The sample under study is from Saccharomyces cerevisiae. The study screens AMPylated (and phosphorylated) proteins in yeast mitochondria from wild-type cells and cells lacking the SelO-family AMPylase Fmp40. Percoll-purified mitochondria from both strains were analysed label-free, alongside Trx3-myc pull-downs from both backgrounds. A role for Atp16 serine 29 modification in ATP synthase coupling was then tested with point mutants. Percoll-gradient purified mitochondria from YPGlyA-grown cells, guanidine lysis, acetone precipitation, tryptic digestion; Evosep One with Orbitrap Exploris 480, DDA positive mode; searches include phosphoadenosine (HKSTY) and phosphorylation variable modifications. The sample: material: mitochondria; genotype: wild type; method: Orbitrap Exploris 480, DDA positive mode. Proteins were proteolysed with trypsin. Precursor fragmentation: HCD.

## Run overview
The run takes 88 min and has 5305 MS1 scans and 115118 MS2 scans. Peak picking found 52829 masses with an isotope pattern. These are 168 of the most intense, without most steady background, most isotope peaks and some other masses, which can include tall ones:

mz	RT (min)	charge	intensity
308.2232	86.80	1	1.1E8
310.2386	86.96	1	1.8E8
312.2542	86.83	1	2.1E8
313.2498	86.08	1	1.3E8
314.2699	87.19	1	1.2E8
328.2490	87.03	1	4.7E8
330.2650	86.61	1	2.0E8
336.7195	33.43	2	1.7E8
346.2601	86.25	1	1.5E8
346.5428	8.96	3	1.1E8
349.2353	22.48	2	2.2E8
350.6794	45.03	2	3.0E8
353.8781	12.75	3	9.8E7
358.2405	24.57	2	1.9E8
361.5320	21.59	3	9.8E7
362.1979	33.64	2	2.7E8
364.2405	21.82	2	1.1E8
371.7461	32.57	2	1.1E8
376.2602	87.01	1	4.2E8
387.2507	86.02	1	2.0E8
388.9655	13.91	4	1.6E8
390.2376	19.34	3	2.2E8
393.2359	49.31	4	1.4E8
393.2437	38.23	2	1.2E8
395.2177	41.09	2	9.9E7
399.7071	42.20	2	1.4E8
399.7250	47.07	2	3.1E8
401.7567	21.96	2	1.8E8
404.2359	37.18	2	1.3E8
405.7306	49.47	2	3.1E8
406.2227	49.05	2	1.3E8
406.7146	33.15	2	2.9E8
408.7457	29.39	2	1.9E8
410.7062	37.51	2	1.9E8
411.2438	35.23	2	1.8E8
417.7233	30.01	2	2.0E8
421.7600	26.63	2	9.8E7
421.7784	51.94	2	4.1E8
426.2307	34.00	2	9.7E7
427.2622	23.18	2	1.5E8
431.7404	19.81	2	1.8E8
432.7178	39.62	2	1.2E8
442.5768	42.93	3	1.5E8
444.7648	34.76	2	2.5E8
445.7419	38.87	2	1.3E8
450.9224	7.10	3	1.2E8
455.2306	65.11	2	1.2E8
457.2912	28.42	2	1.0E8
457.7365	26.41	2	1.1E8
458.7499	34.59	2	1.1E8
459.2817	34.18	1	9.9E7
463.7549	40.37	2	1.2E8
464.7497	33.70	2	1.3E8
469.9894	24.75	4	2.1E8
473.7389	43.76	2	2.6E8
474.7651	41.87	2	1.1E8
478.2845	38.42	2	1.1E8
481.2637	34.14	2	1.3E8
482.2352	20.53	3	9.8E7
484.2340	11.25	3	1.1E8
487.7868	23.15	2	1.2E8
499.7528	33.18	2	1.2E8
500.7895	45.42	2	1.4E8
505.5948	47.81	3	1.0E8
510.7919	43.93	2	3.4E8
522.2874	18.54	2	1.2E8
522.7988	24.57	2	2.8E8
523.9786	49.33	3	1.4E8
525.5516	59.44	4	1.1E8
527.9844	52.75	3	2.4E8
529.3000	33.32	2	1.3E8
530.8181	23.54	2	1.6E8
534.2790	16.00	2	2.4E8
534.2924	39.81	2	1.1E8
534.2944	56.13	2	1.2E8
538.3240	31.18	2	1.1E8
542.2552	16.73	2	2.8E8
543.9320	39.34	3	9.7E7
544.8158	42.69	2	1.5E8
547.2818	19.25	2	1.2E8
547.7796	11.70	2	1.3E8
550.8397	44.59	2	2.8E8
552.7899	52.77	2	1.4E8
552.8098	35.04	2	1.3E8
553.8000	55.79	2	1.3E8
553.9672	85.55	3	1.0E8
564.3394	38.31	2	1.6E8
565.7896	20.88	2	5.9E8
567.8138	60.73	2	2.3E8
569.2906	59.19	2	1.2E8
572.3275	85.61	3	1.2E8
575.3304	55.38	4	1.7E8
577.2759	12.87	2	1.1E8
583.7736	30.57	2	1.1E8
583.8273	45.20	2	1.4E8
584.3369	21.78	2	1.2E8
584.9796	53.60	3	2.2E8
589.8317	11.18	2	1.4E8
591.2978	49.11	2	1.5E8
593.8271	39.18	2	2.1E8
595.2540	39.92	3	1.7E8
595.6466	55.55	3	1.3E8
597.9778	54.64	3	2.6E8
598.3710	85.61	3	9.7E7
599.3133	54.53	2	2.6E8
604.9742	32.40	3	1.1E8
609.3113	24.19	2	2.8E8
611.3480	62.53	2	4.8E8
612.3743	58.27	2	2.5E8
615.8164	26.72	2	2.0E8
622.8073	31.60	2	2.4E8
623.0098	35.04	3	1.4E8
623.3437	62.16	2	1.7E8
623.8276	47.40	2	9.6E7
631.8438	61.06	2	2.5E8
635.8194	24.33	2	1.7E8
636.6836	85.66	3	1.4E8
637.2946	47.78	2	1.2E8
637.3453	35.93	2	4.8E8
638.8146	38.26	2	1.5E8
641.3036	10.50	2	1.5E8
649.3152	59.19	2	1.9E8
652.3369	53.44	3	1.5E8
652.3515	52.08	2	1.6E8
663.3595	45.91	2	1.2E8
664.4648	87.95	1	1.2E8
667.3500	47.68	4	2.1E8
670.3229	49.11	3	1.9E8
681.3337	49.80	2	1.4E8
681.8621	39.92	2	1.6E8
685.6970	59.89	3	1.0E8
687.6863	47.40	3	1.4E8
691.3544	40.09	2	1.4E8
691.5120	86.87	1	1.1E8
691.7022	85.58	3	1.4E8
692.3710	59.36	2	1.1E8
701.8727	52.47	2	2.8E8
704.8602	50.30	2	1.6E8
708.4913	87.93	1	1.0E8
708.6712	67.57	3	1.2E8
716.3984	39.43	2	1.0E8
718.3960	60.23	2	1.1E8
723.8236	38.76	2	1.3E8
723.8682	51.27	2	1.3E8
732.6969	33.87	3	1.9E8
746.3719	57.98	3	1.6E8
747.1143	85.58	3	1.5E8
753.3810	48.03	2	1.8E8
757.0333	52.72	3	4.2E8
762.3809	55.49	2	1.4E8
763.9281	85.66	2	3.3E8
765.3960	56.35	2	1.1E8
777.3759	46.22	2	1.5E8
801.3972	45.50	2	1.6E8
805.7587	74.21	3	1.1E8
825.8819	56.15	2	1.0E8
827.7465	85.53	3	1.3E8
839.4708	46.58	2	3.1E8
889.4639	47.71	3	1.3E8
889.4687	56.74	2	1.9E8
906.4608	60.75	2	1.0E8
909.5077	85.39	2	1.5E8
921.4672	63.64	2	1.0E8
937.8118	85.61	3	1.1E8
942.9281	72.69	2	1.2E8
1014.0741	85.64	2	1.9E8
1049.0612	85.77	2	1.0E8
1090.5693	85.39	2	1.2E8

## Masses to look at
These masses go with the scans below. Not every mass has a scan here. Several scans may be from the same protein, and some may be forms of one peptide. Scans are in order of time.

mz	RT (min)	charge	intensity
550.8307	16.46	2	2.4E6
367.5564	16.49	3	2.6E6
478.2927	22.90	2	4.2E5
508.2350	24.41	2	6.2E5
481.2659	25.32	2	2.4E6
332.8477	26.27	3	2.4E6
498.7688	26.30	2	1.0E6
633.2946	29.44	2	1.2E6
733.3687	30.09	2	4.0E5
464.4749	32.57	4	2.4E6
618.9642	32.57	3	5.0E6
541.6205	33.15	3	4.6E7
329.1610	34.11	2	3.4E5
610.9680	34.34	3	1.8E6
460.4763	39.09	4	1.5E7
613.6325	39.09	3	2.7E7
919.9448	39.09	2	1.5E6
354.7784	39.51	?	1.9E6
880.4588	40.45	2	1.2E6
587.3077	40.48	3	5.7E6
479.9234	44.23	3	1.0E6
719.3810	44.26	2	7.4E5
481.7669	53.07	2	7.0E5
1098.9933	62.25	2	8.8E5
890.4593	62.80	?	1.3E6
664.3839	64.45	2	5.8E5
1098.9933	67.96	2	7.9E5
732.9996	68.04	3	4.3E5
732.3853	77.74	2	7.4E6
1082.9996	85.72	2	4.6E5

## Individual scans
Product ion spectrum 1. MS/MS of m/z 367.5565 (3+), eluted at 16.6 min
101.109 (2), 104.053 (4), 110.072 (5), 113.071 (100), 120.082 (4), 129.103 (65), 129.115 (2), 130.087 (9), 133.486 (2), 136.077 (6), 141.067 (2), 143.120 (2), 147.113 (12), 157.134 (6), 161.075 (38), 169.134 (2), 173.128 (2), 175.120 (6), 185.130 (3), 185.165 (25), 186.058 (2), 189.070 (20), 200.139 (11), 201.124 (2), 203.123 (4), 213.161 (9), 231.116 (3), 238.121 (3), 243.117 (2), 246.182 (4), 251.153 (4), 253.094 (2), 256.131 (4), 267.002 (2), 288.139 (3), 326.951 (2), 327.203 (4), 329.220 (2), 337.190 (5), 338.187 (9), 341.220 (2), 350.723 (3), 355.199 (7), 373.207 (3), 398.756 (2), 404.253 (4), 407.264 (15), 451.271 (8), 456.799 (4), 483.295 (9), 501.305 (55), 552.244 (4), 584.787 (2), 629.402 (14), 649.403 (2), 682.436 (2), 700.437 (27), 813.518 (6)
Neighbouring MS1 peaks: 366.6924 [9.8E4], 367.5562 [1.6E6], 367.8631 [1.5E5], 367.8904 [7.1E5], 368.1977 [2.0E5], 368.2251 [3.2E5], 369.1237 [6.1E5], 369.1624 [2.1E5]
Fragment ions:
mz,ion
147.113,y1 +K
246.182,y2 +V
404.253,y4 +GT
501.305,y5 +P
251.153,y5++
629.402,y6 +K
700.437,y7 +A
350.723,y7++
813.518,y8 +L
407.264,y8++
456.799,y9++ +V
189.070,b2 +GM
288.139,b3 +V
129.103,y1-H2O
130.087,y1-NH3
329.220,y3-H2O
483.295,y5-H2O
398.756,y8-NH3++
161.075,a2
157.134,int(LA-CO)
173.128,int(TV-CO)
185.130,int(LA)
185.165,int(VL-CO)
200.139,int(AK)
201.124,int(TV)
203.123,int(MV-CO)
213.161,int(VL)
231.116,int(MV)
238.121,int(PGT-H2O)
256.131,int(PGT)
355.199,int(PGTV)
101.109,immonium K
104.053,immonium M
Possible sequences:
1. GMVLAKPGTVK [0.99]
From: Elongation factor Tu, mitochondrial (TUF1, P02992)

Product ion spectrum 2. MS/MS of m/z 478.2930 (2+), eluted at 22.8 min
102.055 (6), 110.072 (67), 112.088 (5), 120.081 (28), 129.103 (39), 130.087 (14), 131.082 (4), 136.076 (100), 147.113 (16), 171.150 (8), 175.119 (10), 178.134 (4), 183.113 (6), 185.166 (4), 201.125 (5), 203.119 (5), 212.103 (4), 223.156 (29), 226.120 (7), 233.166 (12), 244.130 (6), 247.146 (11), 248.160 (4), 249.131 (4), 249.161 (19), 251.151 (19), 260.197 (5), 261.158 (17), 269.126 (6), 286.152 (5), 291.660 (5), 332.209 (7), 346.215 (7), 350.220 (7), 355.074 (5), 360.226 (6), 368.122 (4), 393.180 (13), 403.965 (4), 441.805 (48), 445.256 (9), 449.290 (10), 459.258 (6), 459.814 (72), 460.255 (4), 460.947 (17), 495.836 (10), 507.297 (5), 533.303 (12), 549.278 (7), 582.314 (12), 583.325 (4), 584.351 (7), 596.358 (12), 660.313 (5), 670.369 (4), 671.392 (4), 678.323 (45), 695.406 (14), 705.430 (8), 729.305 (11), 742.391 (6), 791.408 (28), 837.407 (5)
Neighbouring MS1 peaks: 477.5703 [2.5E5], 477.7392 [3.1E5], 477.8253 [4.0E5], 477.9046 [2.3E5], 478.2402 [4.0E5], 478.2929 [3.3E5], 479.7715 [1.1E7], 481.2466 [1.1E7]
Fragment ions:
mz,ion
147.113,y1 +K
261.158,y2 +N
360.226,y3 +V
507.297,y4 +F
705.430,y6 +VV
251.151,b2 +HI
350.220,b3 +V
449.290,b4 +V
596.358,b5 +F
129.103,y1-H2O
130.087,y1-NH3
244.130,y2-NH3
332.209,b3-H2O
223.156,a2
346.215,int(VVF)
460.255,int(VFVN)
110.072,immonium H
120.081,immonium F
Possible sequences:
1. HIVVFVNK [0.99]
From: Elongation factor Tu, mitochondrial (TUF1, P02992)

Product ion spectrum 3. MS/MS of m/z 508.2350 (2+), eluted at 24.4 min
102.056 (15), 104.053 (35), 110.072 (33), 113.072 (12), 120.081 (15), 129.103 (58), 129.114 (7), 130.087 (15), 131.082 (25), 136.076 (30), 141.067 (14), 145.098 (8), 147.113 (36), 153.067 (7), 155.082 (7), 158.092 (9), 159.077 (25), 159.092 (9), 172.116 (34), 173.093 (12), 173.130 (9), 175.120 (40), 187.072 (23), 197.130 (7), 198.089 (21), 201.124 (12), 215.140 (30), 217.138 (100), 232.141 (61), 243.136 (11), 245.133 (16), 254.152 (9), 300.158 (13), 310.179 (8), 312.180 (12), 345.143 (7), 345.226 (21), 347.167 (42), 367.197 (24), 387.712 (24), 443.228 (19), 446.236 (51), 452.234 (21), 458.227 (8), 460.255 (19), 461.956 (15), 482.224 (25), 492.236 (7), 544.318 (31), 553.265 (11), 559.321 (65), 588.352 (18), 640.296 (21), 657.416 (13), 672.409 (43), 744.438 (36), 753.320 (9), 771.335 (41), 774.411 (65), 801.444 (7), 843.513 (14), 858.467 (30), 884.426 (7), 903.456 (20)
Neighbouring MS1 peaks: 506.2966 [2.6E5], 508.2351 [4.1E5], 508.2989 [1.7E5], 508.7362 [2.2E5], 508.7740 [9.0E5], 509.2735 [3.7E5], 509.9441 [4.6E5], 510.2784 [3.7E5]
Fragment ions:
mz,ion
147.113,y1 +K
310.179,y2 +Y
367.197,y3 +G
482.224,y4 +N(+0.98)
553.265,y5 +A
640.296,y6 +S
771.335,y7 +M
884.426,y8 +I
245.133,b2 +MI
129.103,y1-H2O
130.087,y1-NH3
753.320,y7-H2O
217.138,a2
104.053,immonium M
136.076,immonium Y
Possible sequences:
1. MIMSAN(+0.98)GYK [0.99]
From: UPF0744 protein YSC83 (YSC83, P32792)

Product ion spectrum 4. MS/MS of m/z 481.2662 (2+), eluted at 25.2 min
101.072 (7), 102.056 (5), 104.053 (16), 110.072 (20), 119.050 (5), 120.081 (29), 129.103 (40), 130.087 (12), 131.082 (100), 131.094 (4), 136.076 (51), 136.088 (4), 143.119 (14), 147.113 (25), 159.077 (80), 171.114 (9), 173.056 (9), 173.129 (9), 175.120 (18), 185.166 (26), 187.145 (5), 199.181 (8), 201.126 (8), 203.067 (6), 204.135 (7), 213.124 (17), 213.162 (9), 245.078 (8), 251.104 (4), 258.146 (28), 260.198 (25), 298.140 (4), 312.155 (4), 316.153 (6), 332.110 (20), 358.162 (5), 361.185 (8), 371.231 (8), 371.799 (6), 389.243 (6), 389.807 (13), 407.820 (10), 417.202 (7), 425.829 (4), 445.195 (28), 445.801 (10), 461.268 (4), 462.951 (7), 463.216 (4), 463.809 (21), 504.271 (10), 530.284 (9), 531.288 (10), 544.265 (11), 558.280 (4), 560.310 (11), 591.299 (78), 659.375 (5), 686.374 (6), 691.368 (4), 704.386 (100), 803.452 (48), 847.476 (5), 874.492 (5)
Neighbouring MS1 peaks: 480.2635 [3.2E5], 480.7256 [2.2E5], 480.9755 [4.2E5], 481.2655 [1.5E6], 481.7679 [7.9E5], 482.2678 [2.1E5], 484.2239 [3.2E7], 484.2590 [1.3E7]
Fragment ions:
mz,ion
147.113,y1 +K
260.198,y2 +I
389.243,y3 +E
504.271,y4 +D
591.299,y5 +S
704.386,y6 +L
803.452,y7 +V
874.492,y8 +A
159.077,b2 +SA
258.146,b3 +V
371.231,b4 +L
129.103,y1-H2O
130.087,y1-NH3
686.374,y6-H2O
131.082,a2
143.119,int(AV-CO)
171.114,int(AV)
173.129,int(LS-CO)
185.166,int(VL-CO)
201.126,int(LS)
203.067,int(SD)
213.162,int(VL)
245.078,int(DE)
298.140,int(LSD-H2O)
316.153,int(LSD)
332.110,int(SDE)
358.162,int(DEI)
445.195,int(LSDE)
102.056,immonium E
Possible sequences:
1. SAVLSDEIK [0.99]
From: UPF0744 protein YSC83 (YSC83, P32792)

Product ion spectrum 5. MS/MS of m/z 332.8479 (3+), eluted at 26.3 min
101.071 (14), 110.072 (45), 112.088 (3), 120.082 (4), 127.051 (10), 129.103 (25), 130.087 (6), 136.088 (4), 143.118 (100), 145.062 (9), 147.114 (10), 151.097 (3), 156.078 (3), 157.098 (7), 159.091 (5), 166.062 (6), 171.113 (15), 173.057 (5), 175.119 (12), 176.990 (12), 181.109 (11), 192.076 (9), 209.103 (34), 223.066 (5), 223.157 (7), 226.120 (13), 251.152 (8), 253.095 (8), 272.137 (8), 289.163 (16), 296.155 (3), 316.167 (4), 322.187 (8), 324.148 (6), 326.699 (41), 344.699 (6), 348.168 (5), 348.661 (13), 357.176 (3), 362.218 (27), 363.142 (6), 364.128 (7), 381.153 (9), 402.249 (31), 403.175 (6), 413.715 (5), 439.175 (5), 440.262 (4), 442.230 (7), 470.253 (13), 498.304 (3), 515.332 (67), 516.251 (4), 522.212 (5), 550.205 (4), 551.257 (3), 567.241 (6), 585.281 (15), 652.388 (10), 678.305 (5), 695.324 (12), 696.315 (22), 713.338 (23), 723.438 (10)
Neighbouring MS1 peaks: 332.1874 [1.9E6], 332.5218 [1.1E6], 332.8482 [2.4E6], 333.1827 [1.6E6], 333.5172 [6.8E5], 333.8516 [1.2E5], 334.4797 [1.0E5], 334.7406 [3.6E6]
Fragment ions:
mz,ion
147.114,y1 +K
470.253,y3 +HW
585.281,y4 +D
713.338,y5 +Q
357.176,y5++
413.715,y6++ +L
442.230,y7++ +G
171.113,b2 +IG
129.103,y1-H2O
130.087,y1-NH3
316.167,y2-NH3
695.324,y5-H2O
696.315,y5-NH3
348.168,y5-H2O++
348.661,y5-NH3++
143.118,a2
381.153,int(QDH)
439.175,int(DHW)
101.071,immonium Q
110.072,immonium H
159.091,immonium W
Possible sequences:
1. IGLQDHWK [0.99]
From: UPF0744 protein YSC83 (YSC83, P32792)

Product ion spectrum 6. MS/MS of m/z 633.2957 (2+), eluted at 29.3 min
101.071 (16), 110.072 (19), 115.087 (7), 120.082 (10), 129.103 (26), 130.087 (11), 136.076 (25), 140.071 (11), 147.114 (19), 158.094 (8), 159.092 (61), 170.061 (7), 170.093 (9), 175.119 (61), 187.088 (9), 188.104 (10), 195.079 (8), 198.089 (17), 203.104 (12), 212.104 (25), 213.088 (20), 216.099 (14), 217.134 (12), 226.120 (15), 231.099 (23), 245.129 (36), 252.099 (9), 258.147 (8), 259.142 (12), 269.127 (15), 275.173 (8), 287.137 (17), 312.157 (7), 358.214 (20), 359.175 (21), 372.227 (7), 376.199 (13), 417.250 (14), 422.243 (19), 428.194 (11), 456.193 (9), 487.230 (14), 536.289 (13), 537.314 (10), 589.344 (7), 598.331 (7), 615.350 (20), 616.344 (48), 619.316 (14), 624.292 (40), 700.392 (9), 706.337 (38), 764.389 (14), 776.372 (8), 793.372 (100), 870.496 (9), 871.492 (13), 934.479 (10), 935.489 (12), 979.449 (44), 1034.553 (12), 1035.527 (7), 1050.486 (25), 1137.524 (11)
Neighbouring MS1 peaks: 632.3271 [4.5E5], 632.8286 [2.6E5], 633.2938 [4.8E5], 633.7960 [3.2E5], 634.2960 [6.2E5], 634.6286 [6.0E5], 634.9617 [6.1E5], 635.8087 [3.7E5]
Fragment ions:
mz,ion
175.119,y1 +R
417.250,y3 +LE
619.316,y5 +SD
706.337,y6 +S
793.372,y7 +S
979.449,y8 +W
1050.486,y9 +A
1137.524,y10 +S
216.099,b2 +QS
287.137,b3 +A
158.094,y1-NH3
198.089,b2-H2O
269.127,b3-H2O
456.193,b4-NH3
101.071,a1
188.104,a2
259.142,a3
624.292,parent-H2O++
159.092,immonium W
Possible sequences:
1. QSAWSSSDLER [0.99]
From: Sensitive to high expression protein 9, mitochondrial (SHE9, Q04172)

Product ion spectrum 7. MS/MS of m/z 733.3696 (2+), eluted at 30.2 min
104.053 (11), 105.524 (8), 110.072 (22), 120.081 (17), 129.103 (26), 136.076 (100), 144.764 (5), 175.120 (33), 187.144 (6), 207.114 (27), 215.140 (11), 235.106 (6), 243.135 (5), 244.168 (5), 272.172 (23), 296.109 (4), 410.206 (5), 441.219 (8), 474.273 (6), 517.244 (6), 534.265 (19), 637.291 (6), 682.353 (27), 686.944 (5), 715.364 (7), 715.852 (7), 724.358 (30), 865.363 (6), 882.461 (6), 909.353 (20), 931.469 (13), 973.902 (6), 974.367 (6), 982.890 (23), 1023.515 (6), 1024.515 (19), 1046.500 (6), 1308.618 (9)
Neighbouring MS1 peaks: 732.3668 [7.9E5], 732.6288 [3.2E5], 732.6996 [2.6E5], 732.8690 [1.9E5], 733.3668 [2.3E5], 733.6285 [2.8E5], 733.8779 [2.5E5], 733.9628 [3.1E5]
Fragment ions:
mz,ion
175.120,y1 +R
441.219,y3 +HE
931.469,y7
1046.500,y8 +D
1308.618,y10 +YV
534.265,b4
1024.515,b8
517.244,b4-NH3
637.291,b10-NH3++
724.358,parent-NH3++
187.144,int(TL-CO)
215.140,int(TL)
110.072,immonium H
120.081,immonium F
136.076,immonium Y
Possible sequences:
1. RYVDTLFEHER as its M+1 isotope [0.99]
From: Mitochondrial fission 1 protein (FIS1, P40515)

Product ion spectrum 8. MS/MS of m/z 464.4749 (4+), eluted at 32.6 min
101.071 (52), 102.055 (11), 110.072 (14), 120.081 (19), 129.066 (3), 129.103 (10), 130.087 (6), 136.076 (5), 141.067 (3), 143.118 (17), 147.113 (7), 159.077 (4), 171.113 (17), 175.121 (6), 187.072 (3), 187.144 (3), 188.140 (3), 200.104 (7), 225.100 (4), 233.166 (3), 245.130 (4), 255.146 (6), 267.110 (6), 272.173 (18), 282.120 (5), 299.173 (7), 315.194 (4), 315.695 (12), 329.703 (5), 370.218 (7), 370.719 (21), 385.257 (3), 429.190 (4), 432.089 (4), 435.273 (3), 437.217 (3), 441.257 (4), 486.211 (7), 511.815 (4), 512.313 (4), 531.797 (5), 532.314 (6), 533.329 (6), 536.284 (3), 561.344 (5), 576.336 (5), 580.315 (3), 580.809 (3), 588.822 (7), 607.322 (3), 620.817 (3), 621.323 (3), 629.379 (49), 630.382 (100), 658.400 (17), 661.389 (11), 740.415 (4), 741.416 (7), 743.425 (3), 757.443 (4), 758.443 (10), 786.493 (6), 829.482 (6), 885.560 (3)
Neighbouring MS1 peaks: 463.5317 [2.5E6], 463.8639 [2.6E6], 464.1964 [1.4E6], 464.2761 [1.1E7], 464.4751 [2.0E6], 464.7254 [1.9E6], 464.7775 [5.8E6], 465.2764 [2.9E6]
Fragment ions:
mz,ion
175.121,y1 +R
435.273,y3 +FI
620.817,y9++
225.100,b2 +HS
282.120,b3 +G
429.190,b4 +F
486.211,b5 +G
743.425,y6-CH4SO
588.822,y9-CH4SO++
101.071,immonium Q
102.055,immonium E
110.072,immonium H
120.081,immonium F
136.076,immonium Y
621.323,y9++ isotope
Possible sequences:
1. HSGFGENYRPQM(+15.99)FIR [0.90]
From: Elongation factor Tu, mitochondrial (TUF1, P02992)

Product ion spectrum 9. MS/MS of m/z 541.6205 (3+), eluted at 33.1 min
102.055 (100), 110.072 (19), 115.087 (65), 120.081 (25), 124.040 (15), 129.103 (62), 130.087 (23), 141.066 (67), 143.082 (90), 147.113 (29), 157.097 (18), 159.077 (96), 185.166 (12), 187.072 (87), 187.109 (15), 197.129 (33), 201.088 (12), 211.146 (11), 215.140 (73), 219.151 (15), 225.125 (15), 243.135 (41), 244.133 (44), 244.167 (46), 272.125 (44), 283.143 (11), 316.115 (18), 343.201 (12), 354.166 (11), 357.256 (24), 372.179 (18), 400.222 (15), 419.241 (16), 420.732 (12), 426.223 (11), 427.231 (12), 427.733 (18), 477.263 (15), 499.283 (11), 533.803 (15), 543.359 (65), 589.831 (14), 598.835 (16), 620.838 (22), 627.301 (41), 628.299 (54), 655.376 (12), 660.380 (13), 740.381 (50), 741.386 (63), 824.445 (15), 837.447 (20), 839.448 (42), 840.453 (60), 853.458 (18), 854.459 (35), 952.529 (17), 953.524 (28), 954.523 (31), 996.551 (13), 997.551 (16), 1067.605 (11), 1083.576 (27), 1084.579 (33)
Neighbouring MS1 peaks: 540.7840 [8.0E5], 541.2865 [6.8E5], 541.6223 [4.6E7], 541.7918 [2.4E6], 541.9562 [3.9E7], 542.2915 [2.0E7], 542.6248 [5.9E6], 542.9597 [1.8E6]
Fragment ions:
mz,ion
147.113,y1 +K
357.256,y3 +PL
853.458,y8
427.231,y8++
952.529,y9 +V
187.072,b2 +GE
316.115,b3 +E
129.103,y1-H2O
130.087,y1-NH3
159.077,a2
102.055,immonium E
110.072,immonium H
Possible sequences:
1. GEELEIVGHNSTPLK [0.90]
From: Elongation factor Tu, mitochondrial (TUF1, P02992)
Probable co-eluting peptide: AAEIGVSGVVLSNHGGR/3 at m/z 541.63, with b2 143.082, b3 272.125, y4 426.223, y6 627.301, y7 740.381, y8 839.448

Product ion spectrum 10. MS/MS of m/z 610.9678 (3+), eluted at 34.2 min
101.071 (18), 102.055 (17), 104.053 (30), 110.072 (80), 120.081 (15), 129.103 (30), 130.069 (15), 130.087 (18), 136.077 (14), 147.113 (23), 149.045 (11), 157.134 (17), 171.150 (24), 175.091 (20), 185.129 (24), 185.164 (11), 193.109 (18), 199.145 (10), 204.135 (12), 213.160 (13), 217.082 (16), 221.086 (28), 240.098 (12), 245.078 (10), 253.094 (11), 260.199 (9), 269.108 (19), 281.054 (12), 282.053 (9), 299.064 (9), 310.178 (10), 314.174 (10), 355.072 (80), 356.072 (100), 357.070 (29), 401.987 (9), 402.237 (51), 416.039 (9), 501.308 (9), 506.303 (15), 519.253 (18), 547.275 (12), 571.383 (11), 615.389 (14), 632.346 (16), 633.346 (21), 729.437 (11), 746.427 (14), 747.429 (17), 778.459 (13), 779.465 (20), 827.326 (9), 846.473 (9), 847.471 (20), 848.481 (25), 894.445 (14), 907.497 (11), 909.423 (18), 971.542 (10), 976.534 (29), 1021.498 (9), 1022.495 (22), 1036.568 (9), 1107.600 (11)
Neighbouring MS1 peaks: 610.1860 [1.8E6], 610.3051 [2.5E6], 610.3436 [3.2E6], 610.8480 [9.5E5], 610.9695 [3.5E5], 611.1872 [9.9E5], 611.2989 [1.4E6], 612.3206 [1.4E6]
Fragment ions:
mz,ion
147.113,y1 +K
310.178,y2 +Y
506.303,y4 +PV
129.103,y1-H2O
130.087,y1-NH3
175.091,a2
102.055,immonium E
104.053,immonium M
110.072,immonium H
136.077,immonium Y
Possible sequences:
1. MAGSDIHEALHYPVYK [0.60]
From: UPF0744 protein YSC83 (YSC83, P32792), if the peptide is right

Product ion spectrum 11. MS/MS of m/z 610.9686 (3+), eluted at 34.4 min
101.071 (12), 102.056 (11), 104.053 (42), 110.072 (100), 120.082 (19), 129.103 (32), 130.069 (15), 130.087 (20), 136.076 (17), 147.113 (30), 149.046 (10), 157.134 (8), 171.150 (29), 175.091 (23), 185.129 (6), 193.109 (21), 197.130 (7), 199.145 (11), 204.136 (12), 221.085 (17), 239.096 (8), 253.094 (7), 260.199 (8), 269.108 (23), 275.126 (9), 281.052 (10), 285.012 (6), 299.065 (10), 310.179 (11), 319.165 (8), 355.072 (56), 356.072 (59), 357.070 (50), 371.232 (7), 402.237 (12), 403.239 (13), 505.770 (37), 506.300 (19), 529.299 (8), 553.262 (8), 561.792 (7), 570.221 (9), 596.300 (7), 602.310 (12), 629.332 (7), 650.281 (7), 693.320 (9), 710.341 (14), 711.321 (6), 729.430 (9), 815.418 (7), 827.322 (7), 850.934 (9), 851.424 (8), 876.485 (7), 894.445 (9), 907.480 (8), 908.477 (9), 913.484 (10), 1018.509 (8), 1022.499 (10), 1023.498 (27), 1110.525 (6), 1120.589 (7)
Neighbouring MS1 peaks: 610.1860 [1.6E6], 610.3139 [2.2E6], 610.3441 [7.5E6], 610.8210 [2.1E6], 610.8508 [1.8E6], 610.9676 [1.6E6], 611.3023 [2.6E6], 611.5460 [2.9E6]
Fragment ions:
mz,ion
147.113,y1 +K
310.179,y2 +Y
506.300,y4 +PV
129.103,y1-H2O
130.087,y1-NH3
175.091,a2
102.056,immonium E
104.053,immonium M
110.072,immonium H
136.076,immonium Y
Possible sequences:
1. MAGSDIHEALHYPVYK [0.60]
From: UPF0744 protein YSC83 (YSC83, P32792), if the peptide is right

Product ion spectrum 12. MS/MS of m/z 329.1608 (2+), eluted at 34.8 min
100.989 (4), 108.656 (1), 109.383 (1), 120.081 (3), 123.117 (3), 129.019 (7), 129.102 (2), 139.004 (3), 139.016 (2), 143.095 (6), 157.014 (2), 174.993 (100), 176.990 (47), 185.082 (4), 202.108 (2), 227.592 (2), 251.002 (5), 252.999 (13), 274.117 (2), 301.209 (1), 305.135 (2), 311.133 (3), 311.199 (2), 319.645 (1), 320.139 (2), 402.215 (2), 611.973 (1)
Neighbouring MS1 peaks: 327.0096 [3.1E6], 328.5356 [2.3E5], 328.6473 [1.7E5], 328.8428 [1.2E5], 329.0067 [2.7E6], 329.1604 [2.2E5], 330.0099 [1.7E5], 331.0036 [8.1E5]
Fragment ions: none made
Possible sequences: none found

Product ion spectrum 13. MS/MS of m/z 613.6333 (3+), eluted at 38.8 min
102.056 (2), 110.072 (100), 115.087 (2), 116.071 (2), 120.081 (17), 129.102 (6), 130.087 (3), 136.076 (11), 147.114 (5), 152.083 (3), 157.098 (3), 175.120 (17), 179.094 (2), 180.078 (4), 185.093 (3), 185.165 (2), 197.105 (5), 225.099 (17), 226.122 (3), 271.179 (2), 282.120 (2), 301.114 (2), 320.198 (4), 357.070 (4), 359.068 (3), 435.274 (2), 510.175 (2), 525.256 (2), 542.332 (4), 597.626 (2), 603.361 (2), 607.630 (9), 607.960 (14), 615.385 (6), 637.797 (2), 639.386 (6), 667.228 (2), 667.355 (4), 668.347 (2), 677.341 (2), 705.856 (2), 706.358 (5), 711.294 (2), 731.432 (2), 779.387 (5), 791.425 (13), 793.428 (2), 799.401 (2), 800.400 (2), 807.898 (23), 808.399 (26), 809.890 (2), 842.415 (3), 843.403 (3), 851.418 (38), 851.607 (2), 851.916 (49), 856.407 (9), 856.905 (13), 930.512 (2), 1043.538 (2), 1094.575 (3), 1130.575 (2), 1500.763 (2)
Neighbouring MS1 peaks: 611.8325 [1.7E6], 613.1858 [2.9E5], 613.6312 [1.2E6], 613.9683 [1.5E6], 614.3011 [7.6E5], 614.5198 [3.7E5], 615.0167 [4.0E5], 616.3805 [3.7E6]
Against scan 8, this peptide measures about 15.99 Da lighter. The peaks in common include that scan's b2, b3, y1 and y3.
Fragment ions:
mz,ion
175.120,y1 +R
435.274,y3 +FI
791.425,y6 +PQM
677.341,y10++
705.856,y11++ +G
779.387,y12++ +F
807.898,y13++ +G
851.418,y14++ +S
225.099,b2 +HS
282.120,b3 +G
271.179,y2-NH3
842.415,y14-H2O++
711.294,b7-H2O
197.105,a2
607.630,parent-H2O+++
607.960,parent-NH3+++
301.114,int(GEN)
102.056,immonium E
110.072,immonium H
120.081,immonium F
136.076,immonium Y
808.399,y13++ isotope
851.916,y14++ isotope
Possible sequences:
1. HSGFGENYRPQMFIR [0.99]
From: Elongation factor Tu, mitochondrial (TUF1, P02992)

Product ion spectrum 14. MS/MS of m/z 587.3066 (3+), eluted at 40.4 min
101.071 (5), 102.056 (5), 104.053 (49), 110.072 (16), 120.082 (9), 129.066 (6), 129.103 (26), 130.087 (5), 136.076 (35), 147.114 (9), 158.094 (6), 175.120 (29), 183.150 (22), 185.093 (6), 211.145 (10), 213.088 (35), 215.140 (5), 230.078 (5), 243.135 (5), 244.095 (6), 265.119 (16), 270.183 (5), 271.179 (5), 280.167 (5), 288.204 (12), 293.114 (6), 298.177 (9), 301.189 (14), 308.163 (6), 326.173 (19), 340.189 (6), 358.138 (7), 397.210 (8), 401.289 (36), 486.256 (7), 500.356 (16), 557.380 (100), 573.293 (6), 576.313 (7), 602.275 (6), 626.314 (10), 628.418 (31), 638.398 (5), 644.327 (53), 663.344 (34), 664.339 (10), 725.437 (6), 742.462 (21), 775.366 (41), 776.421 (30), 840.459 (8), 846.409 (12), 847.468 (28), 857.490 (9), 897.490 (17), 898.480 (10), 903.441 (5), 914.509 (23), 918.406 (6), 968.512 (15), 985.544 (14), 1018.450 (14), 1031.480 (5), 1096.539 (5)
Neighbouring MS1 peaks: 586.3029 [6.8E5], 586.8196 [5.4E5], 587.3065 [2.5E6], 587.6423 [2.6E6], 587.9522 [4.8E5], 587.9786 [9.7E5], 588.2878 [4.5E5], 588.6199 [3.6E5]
Fragment ions:
mz,ion
175.120,y1 +R
288.204,y2 +L
401.289,y3 +L
500.356,y4 +V
557.380,y5 +G
628.418,y6 +A
742.462,y7 +N
857.490,y8 +D
914.509,y9 +G
985.544,y10 +A
486.256,b4
573.293,b5 +S
644.327,b6 +A
775.366,b7 +M
846.409,b8 +A
903.441,b9 +G
1018.450,b10 +D
602.275,b12++ +NA
158.094,y1-NH3
271.179,y2-NH3
725.437,y7-NH3
840.459,y8-NH3
897.490,y9-NH3
968.512,y10-NH3
626.314,b6-H2O
101.071,int(AG-CO)
129.066,int(AG)
215.140,int(EL-CO)
230.078,int(DN)
243.135,int(EL)
244.095,int(AGD)
270.183,int(GVL)
358.138,int(AGDN)
102.056,immonium E
104.053,immonium M
Possible sequences:
1. KELDSAMAGDNAGVLLR [0.99]
From: Elongation factor Tu, mitochondrial (TUF1, P02992)

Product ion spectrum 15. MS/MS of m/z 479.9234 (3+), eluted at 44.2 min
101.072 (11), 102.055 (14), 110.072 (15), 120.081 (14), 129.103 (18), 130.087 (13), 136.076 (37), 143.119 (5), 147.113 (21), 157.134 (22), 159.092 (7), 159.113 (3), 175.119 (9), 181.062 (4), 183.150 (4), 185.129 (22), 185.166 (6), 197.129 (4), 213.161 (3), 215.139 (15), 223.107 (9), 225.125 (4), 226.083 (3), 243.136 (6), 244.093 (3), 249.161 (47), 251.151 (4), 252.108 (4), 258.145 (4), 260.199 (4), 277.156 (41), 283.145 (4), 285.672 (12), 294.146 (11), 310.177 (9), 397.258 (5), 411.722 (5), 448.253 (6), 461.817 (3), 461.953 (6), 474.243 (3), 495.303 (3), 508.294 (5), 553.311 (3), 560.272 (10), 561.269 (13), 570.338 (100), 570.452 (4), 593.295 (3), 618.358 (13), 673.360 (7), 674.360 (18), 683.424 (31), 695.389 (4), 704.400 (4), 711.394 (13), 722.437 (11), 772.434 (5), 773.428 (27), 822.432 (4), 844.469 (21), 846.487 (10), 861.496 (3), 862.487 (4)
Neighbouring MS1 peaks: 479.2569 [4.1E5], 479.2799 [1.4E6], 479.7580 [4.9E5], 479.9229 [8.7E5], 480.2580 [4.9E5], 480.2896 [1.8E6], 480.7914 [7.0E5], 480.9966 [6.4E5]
Fragment ions:
mz,ion
147.113,y1 +K
260.199,y2 +L
397.258,y3 +H
711.394,y5 +WQ
244.093,b2 +EN
129.103,y1-H2O
130.087,y1-NH3
508.294,y4-NH3
822.432,y6-NH3
411.722,y6-NH3++
226.083,b2-H2O
102.055,a1
474.243,parent-NH3+++
101.072,immonium Q
110.072,immonium H
159.092,immonium W
Possible sequences:
1. ENIELQWQHLK [0.99]
From: Sensitive to high expression protein 9, mitochondrial (SHE9, Q04172)

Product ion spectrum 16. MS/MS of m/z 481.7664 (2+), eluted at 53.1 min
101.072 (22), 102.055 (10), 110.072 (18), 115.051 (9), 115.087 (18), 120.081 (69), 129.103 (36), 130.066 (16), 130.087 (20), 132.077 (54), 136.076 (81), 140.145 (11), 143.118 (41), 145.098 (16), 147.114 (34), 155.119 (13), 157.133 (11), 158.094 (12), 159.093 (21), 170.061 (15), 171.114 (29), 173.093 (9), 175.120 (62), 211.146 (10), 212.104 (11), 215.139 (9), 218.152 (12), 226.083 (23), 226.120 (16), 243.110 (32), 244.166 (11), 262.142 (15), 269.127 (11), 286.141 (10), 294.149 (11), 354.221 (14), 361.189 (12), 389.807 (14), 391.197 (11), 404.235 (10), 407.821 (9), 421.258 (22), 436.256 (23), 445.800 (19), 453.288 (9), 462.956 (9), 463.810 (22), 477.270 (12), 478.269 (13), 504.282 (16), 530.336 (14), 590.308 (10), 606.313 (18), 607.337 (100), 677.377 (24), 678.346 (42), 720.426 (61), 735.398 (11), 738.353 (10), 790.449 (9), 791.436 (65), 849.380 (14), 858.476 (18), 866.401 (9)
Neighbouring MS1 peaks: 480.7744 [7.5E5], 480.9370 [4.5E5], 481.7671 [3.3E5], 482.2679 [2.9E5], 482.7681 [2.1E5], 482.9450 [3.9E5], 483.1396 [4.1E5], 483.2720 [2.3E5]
Fragment ions:
mz,ion
175.120,y1 +R
421.258,y3 +FV
607.337,y4 +W
720.426,y5 +I
243.110,b2 +NQ
158.094,y1-NH3
404.235,y3-NH3
590.308,y4-NH3
226.083,b2-NH3
101.072,immonium Q
120.081,immonium F
159.093,immonium W
Possible sequences:
1. NQIWFVR [0.90]
From: Required for respiratory growth protein 1, mitochondrial (RRG1, Q12167)

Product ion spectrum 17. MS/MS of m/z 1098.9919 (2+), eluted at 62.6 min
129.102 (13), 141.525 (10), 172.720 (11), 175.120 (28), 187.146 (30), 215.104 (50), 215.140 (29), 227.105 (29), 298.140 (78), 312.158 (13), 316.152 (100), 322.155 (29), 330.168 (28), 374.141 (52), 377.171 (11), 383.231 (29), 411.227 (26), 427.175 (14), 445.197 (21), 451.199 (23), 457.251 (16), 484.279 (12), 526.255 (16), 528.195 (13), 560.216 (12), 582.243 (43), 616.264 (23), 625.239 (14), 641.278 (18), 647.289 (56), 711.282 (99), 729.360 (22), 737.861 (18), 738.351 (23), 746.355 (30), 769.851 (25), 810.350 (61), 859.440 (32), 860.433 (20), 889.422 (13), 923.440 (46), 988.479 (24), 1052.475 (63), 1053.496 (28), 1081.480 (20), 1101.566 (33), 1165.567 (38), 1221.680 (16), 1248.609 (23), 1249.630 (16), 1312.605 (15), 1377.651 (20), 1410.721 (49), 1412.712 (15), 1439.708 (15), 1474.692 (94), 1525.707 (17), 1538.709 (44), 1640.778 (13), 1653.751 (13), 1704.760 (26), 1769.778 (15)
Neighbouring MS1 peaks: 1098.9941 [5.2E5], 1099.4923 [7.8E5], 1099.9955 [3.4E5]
Fragment ions:
mz,ion
175.120,y1 +R
322.155,y2 +M(+15.99)
451.199,y3 +E
582.243,y4 +M
711.282,y5 +E
810.350,y6 +V
923.440,y7 +L
1052.475,y8 +E
1165.567,y9 +L
1312.605,y10 +M(+15.99)
1538.709,y12 +PE
769.851,y12++
1653.751,y13 +D
215.104,b2 +VD
316.152,b3 +T
647.289,y5-CH4SO
746.355,y6-CH4SO
859.440,y7-CH4SO
988.479,y8-CH4SO
1101.566,y9-CH4SO
1248.609,y10-CH4SO
1377.651,y11-CH4SO
1474.692,y12-CH4SO
1704.760,y14-CH4SO
298.140,b3-H2O
411.227,b4-H2O
526.255,b5-H2O
641.278,b6-H2O
187.146,int(TI-CO)
215.140,int(TI)
227.105,int(PE)
312.158,int(DTI-H2O)
330.168,int(DTI)
374.141,int(PEM(+15.99))
445.197,int(DTID)
616.264,int(PEM(+15.99)LE)
Possible sequences:
1. VDTIDDPEM(+15.99)LELVEMEM(+15.99)R [0.98]
From: Elongation factor Tu, mitochondrial (TUF1, P02992)

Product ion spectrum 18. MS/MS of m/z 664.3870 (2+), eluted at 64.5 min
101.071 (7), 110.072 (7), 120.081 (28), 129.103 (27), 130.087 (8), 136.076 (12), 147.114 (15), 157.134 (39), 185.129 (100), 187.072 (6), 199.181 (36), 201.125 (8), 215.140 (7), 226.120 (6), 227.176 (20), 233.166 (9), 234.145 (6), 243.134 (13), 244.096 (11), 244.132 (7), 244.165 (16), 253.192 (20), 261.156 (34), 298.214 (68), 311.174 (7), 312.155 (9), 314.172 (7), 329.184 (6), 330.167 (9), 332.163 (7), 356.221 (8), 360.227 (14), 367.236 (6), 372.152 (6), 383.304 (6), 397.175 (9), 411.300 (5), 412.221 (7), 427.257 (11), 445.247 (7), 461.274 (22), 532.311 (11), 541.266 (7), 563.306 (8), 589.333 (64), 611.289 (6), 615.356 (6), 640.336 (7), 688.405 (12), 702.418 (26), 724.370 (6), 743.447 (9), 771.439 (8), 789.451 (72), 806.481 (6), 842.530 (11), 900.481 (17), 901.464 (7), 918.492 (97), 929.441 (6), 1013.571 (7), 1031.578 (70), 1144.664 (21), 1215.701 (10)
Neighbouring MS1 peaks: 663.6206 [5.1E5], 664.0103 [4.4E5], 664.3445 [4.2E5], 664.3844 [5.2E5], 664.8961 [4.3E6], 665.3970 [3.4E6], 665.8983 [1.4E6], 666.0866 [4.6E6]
Fragment ions:
mz,ion
147.114,y1 +K
244.165,y2 +P
688.405,y6
244.096,b2 +QD
129.103,y1-H2O
130.087,y1-NH3
397.175,b4-NH3
101.071,a1
329.184,a3
136.076,immonium Y
Possible sequences:
1. QDLGLLPAYIPK [0.90]
From: Required for respiratory growth protein 1, mitochondrial (RRG1, Q12167)
Probable co-eluting peptide: LALLESLGATVNK/2 at m/z 664.90, with b2 185.129, y2 261.156, b3 298.214, y4 461.274, y5 532.311, y6 589.333, y7 702.418, y8 789.451, y9 918.492, y10 1031.578, y11 1144.664, y12 1215.701

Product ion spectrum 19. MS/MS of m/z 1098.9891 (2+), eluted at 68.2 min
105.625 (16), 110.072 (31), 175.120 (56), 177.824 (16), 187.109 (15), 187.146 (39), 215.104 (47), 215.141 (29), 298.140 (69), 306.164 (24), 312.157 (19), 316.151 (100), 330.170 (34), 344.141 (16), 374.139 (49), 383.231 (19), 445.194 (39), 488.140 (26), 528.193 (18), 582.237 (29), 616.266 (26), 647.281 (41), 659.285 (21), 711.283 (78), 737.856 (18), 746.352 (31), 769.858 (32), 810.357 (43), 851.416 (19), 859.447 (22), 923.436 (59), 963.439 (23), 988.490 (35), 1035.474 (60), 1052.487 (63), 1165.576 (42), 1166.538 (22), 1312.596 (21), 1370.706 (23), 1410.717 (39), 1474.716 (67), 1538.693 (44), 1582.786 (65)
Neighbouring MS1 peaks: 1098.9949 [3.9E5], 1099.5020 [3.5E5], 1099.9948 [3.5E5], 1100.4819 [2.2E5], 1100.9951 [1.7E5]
The same precursor as scan 17, but 6 min later. A modification may sit on another residue here, which would move the fragments between the two sites. The peaks in common include that scan's y5, y6, y7, y8, y9, y10, y12 and y12++.
Fragment ions:
mz,ion
175.120,y1 +R
306.164,y2 +M
582.237,y4 +M(+15.99)E
711.283,y5 +E
810.357,y6 +V
923.436,y7 +L
1052.487,y8 +E
1165.576,y9 +L
1312.596,y10 +M(+15.99)
1538.693,y12 +PE
769.858,y12++
215.104,b2 +VD
316.151,b3 +T
659.285,b6 +IDD
647.281,y5-CH4SO
746.352,y6-CH4SO
737.856,y12-CH4SO++
298.140,b3-H2O
187.109,a2
187.146,int(TI-CO)
215.141,int(TI)
312.157,int(DTI-H2O)
330.170,int(DTI)
374.139,int(PEM(+15.99))
445.194,int(DTID)
616.266,int(PEM(+15.99)LE)
Possible sequences:
1. VDTIDDPEM(+15.99)LELVEM(+15.99)EMR [0.85]
2. VDTIDDPEM(+15.99)LELVEMEM(+15.99)R [0.10]
The peaks do not settle the modification site.
From: Elongation factor Tu, mitochondrial (TUF1, P02992)

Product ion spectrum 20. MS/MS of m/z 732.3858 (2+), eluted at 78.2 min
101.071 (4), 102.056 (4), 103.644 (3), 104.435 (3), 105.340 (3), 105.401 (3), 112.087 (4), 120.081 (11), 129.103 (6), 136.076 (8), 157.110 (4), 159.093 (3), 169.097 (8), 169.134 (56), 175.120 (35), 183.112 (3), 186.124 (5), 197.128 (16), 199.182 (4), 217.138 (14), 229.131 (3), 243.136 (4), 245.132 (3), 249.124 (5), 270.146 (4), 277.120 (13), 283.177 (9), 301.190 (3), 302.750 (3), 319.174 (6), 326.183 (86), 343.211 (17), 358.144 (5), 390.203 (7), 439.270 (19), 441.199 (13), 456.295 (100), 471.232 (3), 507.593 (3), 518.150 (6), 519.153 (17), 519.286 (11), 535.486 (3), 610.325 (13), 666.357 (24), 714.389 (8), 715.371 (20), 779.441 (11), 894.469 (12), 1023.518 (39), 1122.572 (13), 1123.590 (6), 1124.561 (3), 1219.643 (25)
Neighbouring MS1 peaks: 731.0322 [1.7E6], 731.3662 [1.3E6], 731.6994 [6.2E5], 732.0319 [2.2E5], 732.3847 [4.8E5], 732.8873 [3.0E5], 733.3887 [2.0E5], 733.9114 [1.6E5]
Fragment ions:
mz,ion
175.120,y1 +R
319.174,y3 +SG
519.286,y5 +SI
666.357,y6 +F
779.441,y7 +I
894.469,y8 +D
1023.518,y9 +E
1122.572,y10 +V
1219.643,y11 +P
610.325,y11++
245.132,b2 +LM
157.110,y1-H2O
217.138,a2
441.199,int(PVED)
102.056,immonium E
112.087,immonium R-NH3
120.081,immonium F
Possible sequences:
1. LMPVEDIFSISGR [0.99]
From: Elongation factor Tu, mitochondrial (TUF1, P02992)

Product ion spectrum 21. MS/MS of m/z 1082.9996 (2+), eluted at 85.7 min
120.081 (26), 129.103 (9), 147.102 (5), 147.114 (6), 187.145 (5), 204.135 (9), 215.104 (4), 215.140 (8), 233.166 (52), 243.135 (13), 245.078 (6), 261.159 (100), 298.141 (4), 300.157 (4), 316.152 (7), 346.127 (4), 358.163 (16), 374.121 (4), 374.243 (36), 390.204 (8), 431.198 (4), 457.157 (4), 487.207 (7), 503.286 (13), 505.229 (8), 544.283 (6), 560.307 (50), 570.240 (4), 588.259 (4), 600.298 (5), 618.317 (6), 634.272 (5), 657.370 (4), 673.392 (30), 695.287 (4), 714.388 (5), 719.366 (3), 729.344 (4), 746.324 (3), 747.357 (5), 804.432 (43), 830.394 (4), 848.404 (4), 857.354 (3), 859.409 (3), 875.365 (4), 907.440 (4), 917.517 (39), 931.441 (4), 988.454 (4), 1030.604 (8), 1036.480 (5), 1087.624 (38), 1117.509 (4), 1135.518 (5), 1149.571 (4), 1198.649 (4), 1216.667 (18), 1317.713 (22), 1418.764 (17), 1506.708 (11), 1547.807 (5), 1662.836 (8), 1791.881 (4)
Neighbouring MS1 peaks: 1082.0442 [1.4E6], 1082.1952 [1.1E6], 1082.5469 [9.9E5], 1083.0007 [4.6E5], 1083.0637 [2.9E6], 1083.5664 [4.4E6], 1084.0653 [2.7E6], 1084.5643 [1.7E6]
Against scan 19, the neutral mass is about 31.98 Da lighter. Shared peaks include that scan's b2 and b3. Shifted by that mass: that scan's y12 to 1506.708.
Fragment ions:
mz,ion
695.287,y5
907.440,y7 +LV
1036.480,y8 +E
1149.571,y9 +L
1506.708,y12 +PEM
215.104,b2 +VD
316.152,b3 +T
298.141,b3-H2O
Possible sequences:
1. VDTIDDPEMLELVEMEMR [0.90]
From: Elongation factor Tu, mitochondrial (TUF1, P02992)

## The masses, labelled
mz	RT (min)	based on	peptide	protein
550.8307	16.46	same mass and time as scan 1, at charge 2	GMVLAKPGTVK	TUF1
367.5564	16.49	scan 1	GMVLAKPGTVK	TUF1
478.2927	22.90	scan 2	HIVVFVNK	TUF1
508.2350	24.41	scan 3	MIMSAN(+0.98)GYK	YSC83
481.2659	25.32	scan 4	SAVLSDEIK	YSC83
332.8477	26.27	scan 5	IGLQDHWK	YSC83
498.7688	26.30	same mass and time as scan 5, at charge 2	IGLQDHWK	YSC83
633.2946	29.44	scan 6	QSAWSSSDLER	SHE9
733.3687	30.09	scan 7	RYVDTLFEHER as its M+1 isotope	FIS1
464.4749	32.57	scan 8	HSGFGENYRPQM(+15.99)FIR	TUF1
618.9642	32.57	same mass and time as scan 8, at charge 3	HSGFGENYRPQM(+15.99)FIR	TUF1
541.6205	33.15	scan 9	GEELEIVGHNSTPLK	TUF1
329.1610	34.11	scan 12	unknown	-
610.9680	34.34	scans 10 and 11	MAGSDIHEALHYPVYK (uncertain)	YSC83, if the peptide is right
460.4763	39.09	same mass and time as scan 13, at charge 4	HSGFGENYRPQMFIR	TUF1
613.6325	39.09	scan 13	HSGFGENYRPQMFIR	TUF1
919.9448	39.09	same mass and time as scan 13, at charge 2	HSGFGENYRPQMFIR	TUF1
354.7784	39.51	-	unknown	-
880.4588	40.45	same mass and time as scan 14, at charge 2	KELDSAMAGDNAGVLLR	TUF1
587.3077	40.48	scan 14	KELDSAMAGDNAGVLLR	TUF1
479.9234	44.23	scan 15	ENIELQWQHLK	SHE9
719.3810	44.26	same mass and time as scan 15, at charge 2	ENIELQWQHLK	SHE9
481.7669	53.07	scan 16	NQIWFVR	RRG1
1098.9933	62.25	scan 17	VDTIDDPEM(+15.99)LELVEMEM(+15.99)R	TUF1
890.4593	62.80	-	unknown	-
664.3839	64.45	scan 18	QDLGLLPAYIPK	RRG1
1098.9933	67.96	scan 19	VDTIDDPEM(+15.99)LELVEM(+15.99)EMR (site uncertain)	TUF1
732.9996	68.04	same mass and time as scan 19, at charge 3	VDTIDDPEM(+15.99)LELVEM(+15.99)EMR (site uncertain)	TUF1
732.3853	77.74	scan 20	LMPVEDIFSISGR	TUF1
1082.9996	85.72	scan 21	VDTIDDPEMLELVEMEMR	TUF1

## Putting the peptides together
- Scans 1, 2, 8, 9, 13, 14, 17, 19, 20 and 21: 7 peptides of Elongation factor Tu, mitochondrial (TUF1, P02992). These scans cover residues 166-191, 250-262, 278-292, 303-319, 329-339 and 359-373 of its 437 residues.
- Scans 3, 4 and 5: 3 peptides of UPF0744 protein YSC83 (YSC83, P32792). These scans cover residues 24-32, 70-77 and 306-314 of its 385 residues. Scans 10 and 11 may belong here too.
- Scans 6 and 15: 2 peptides of Sensitive to high expression protein 9, mitochondrial (SHE9, Q04172). These scans cover residues 64-74 and 227-237 of its 456 residues.
- Scans 16 and 18: 2 peptides of Required for respiratory growth protein 1, mitochondrial (RRG1, Q12167). These scans cover residues 132-143 and 187-193 of its 365 residues.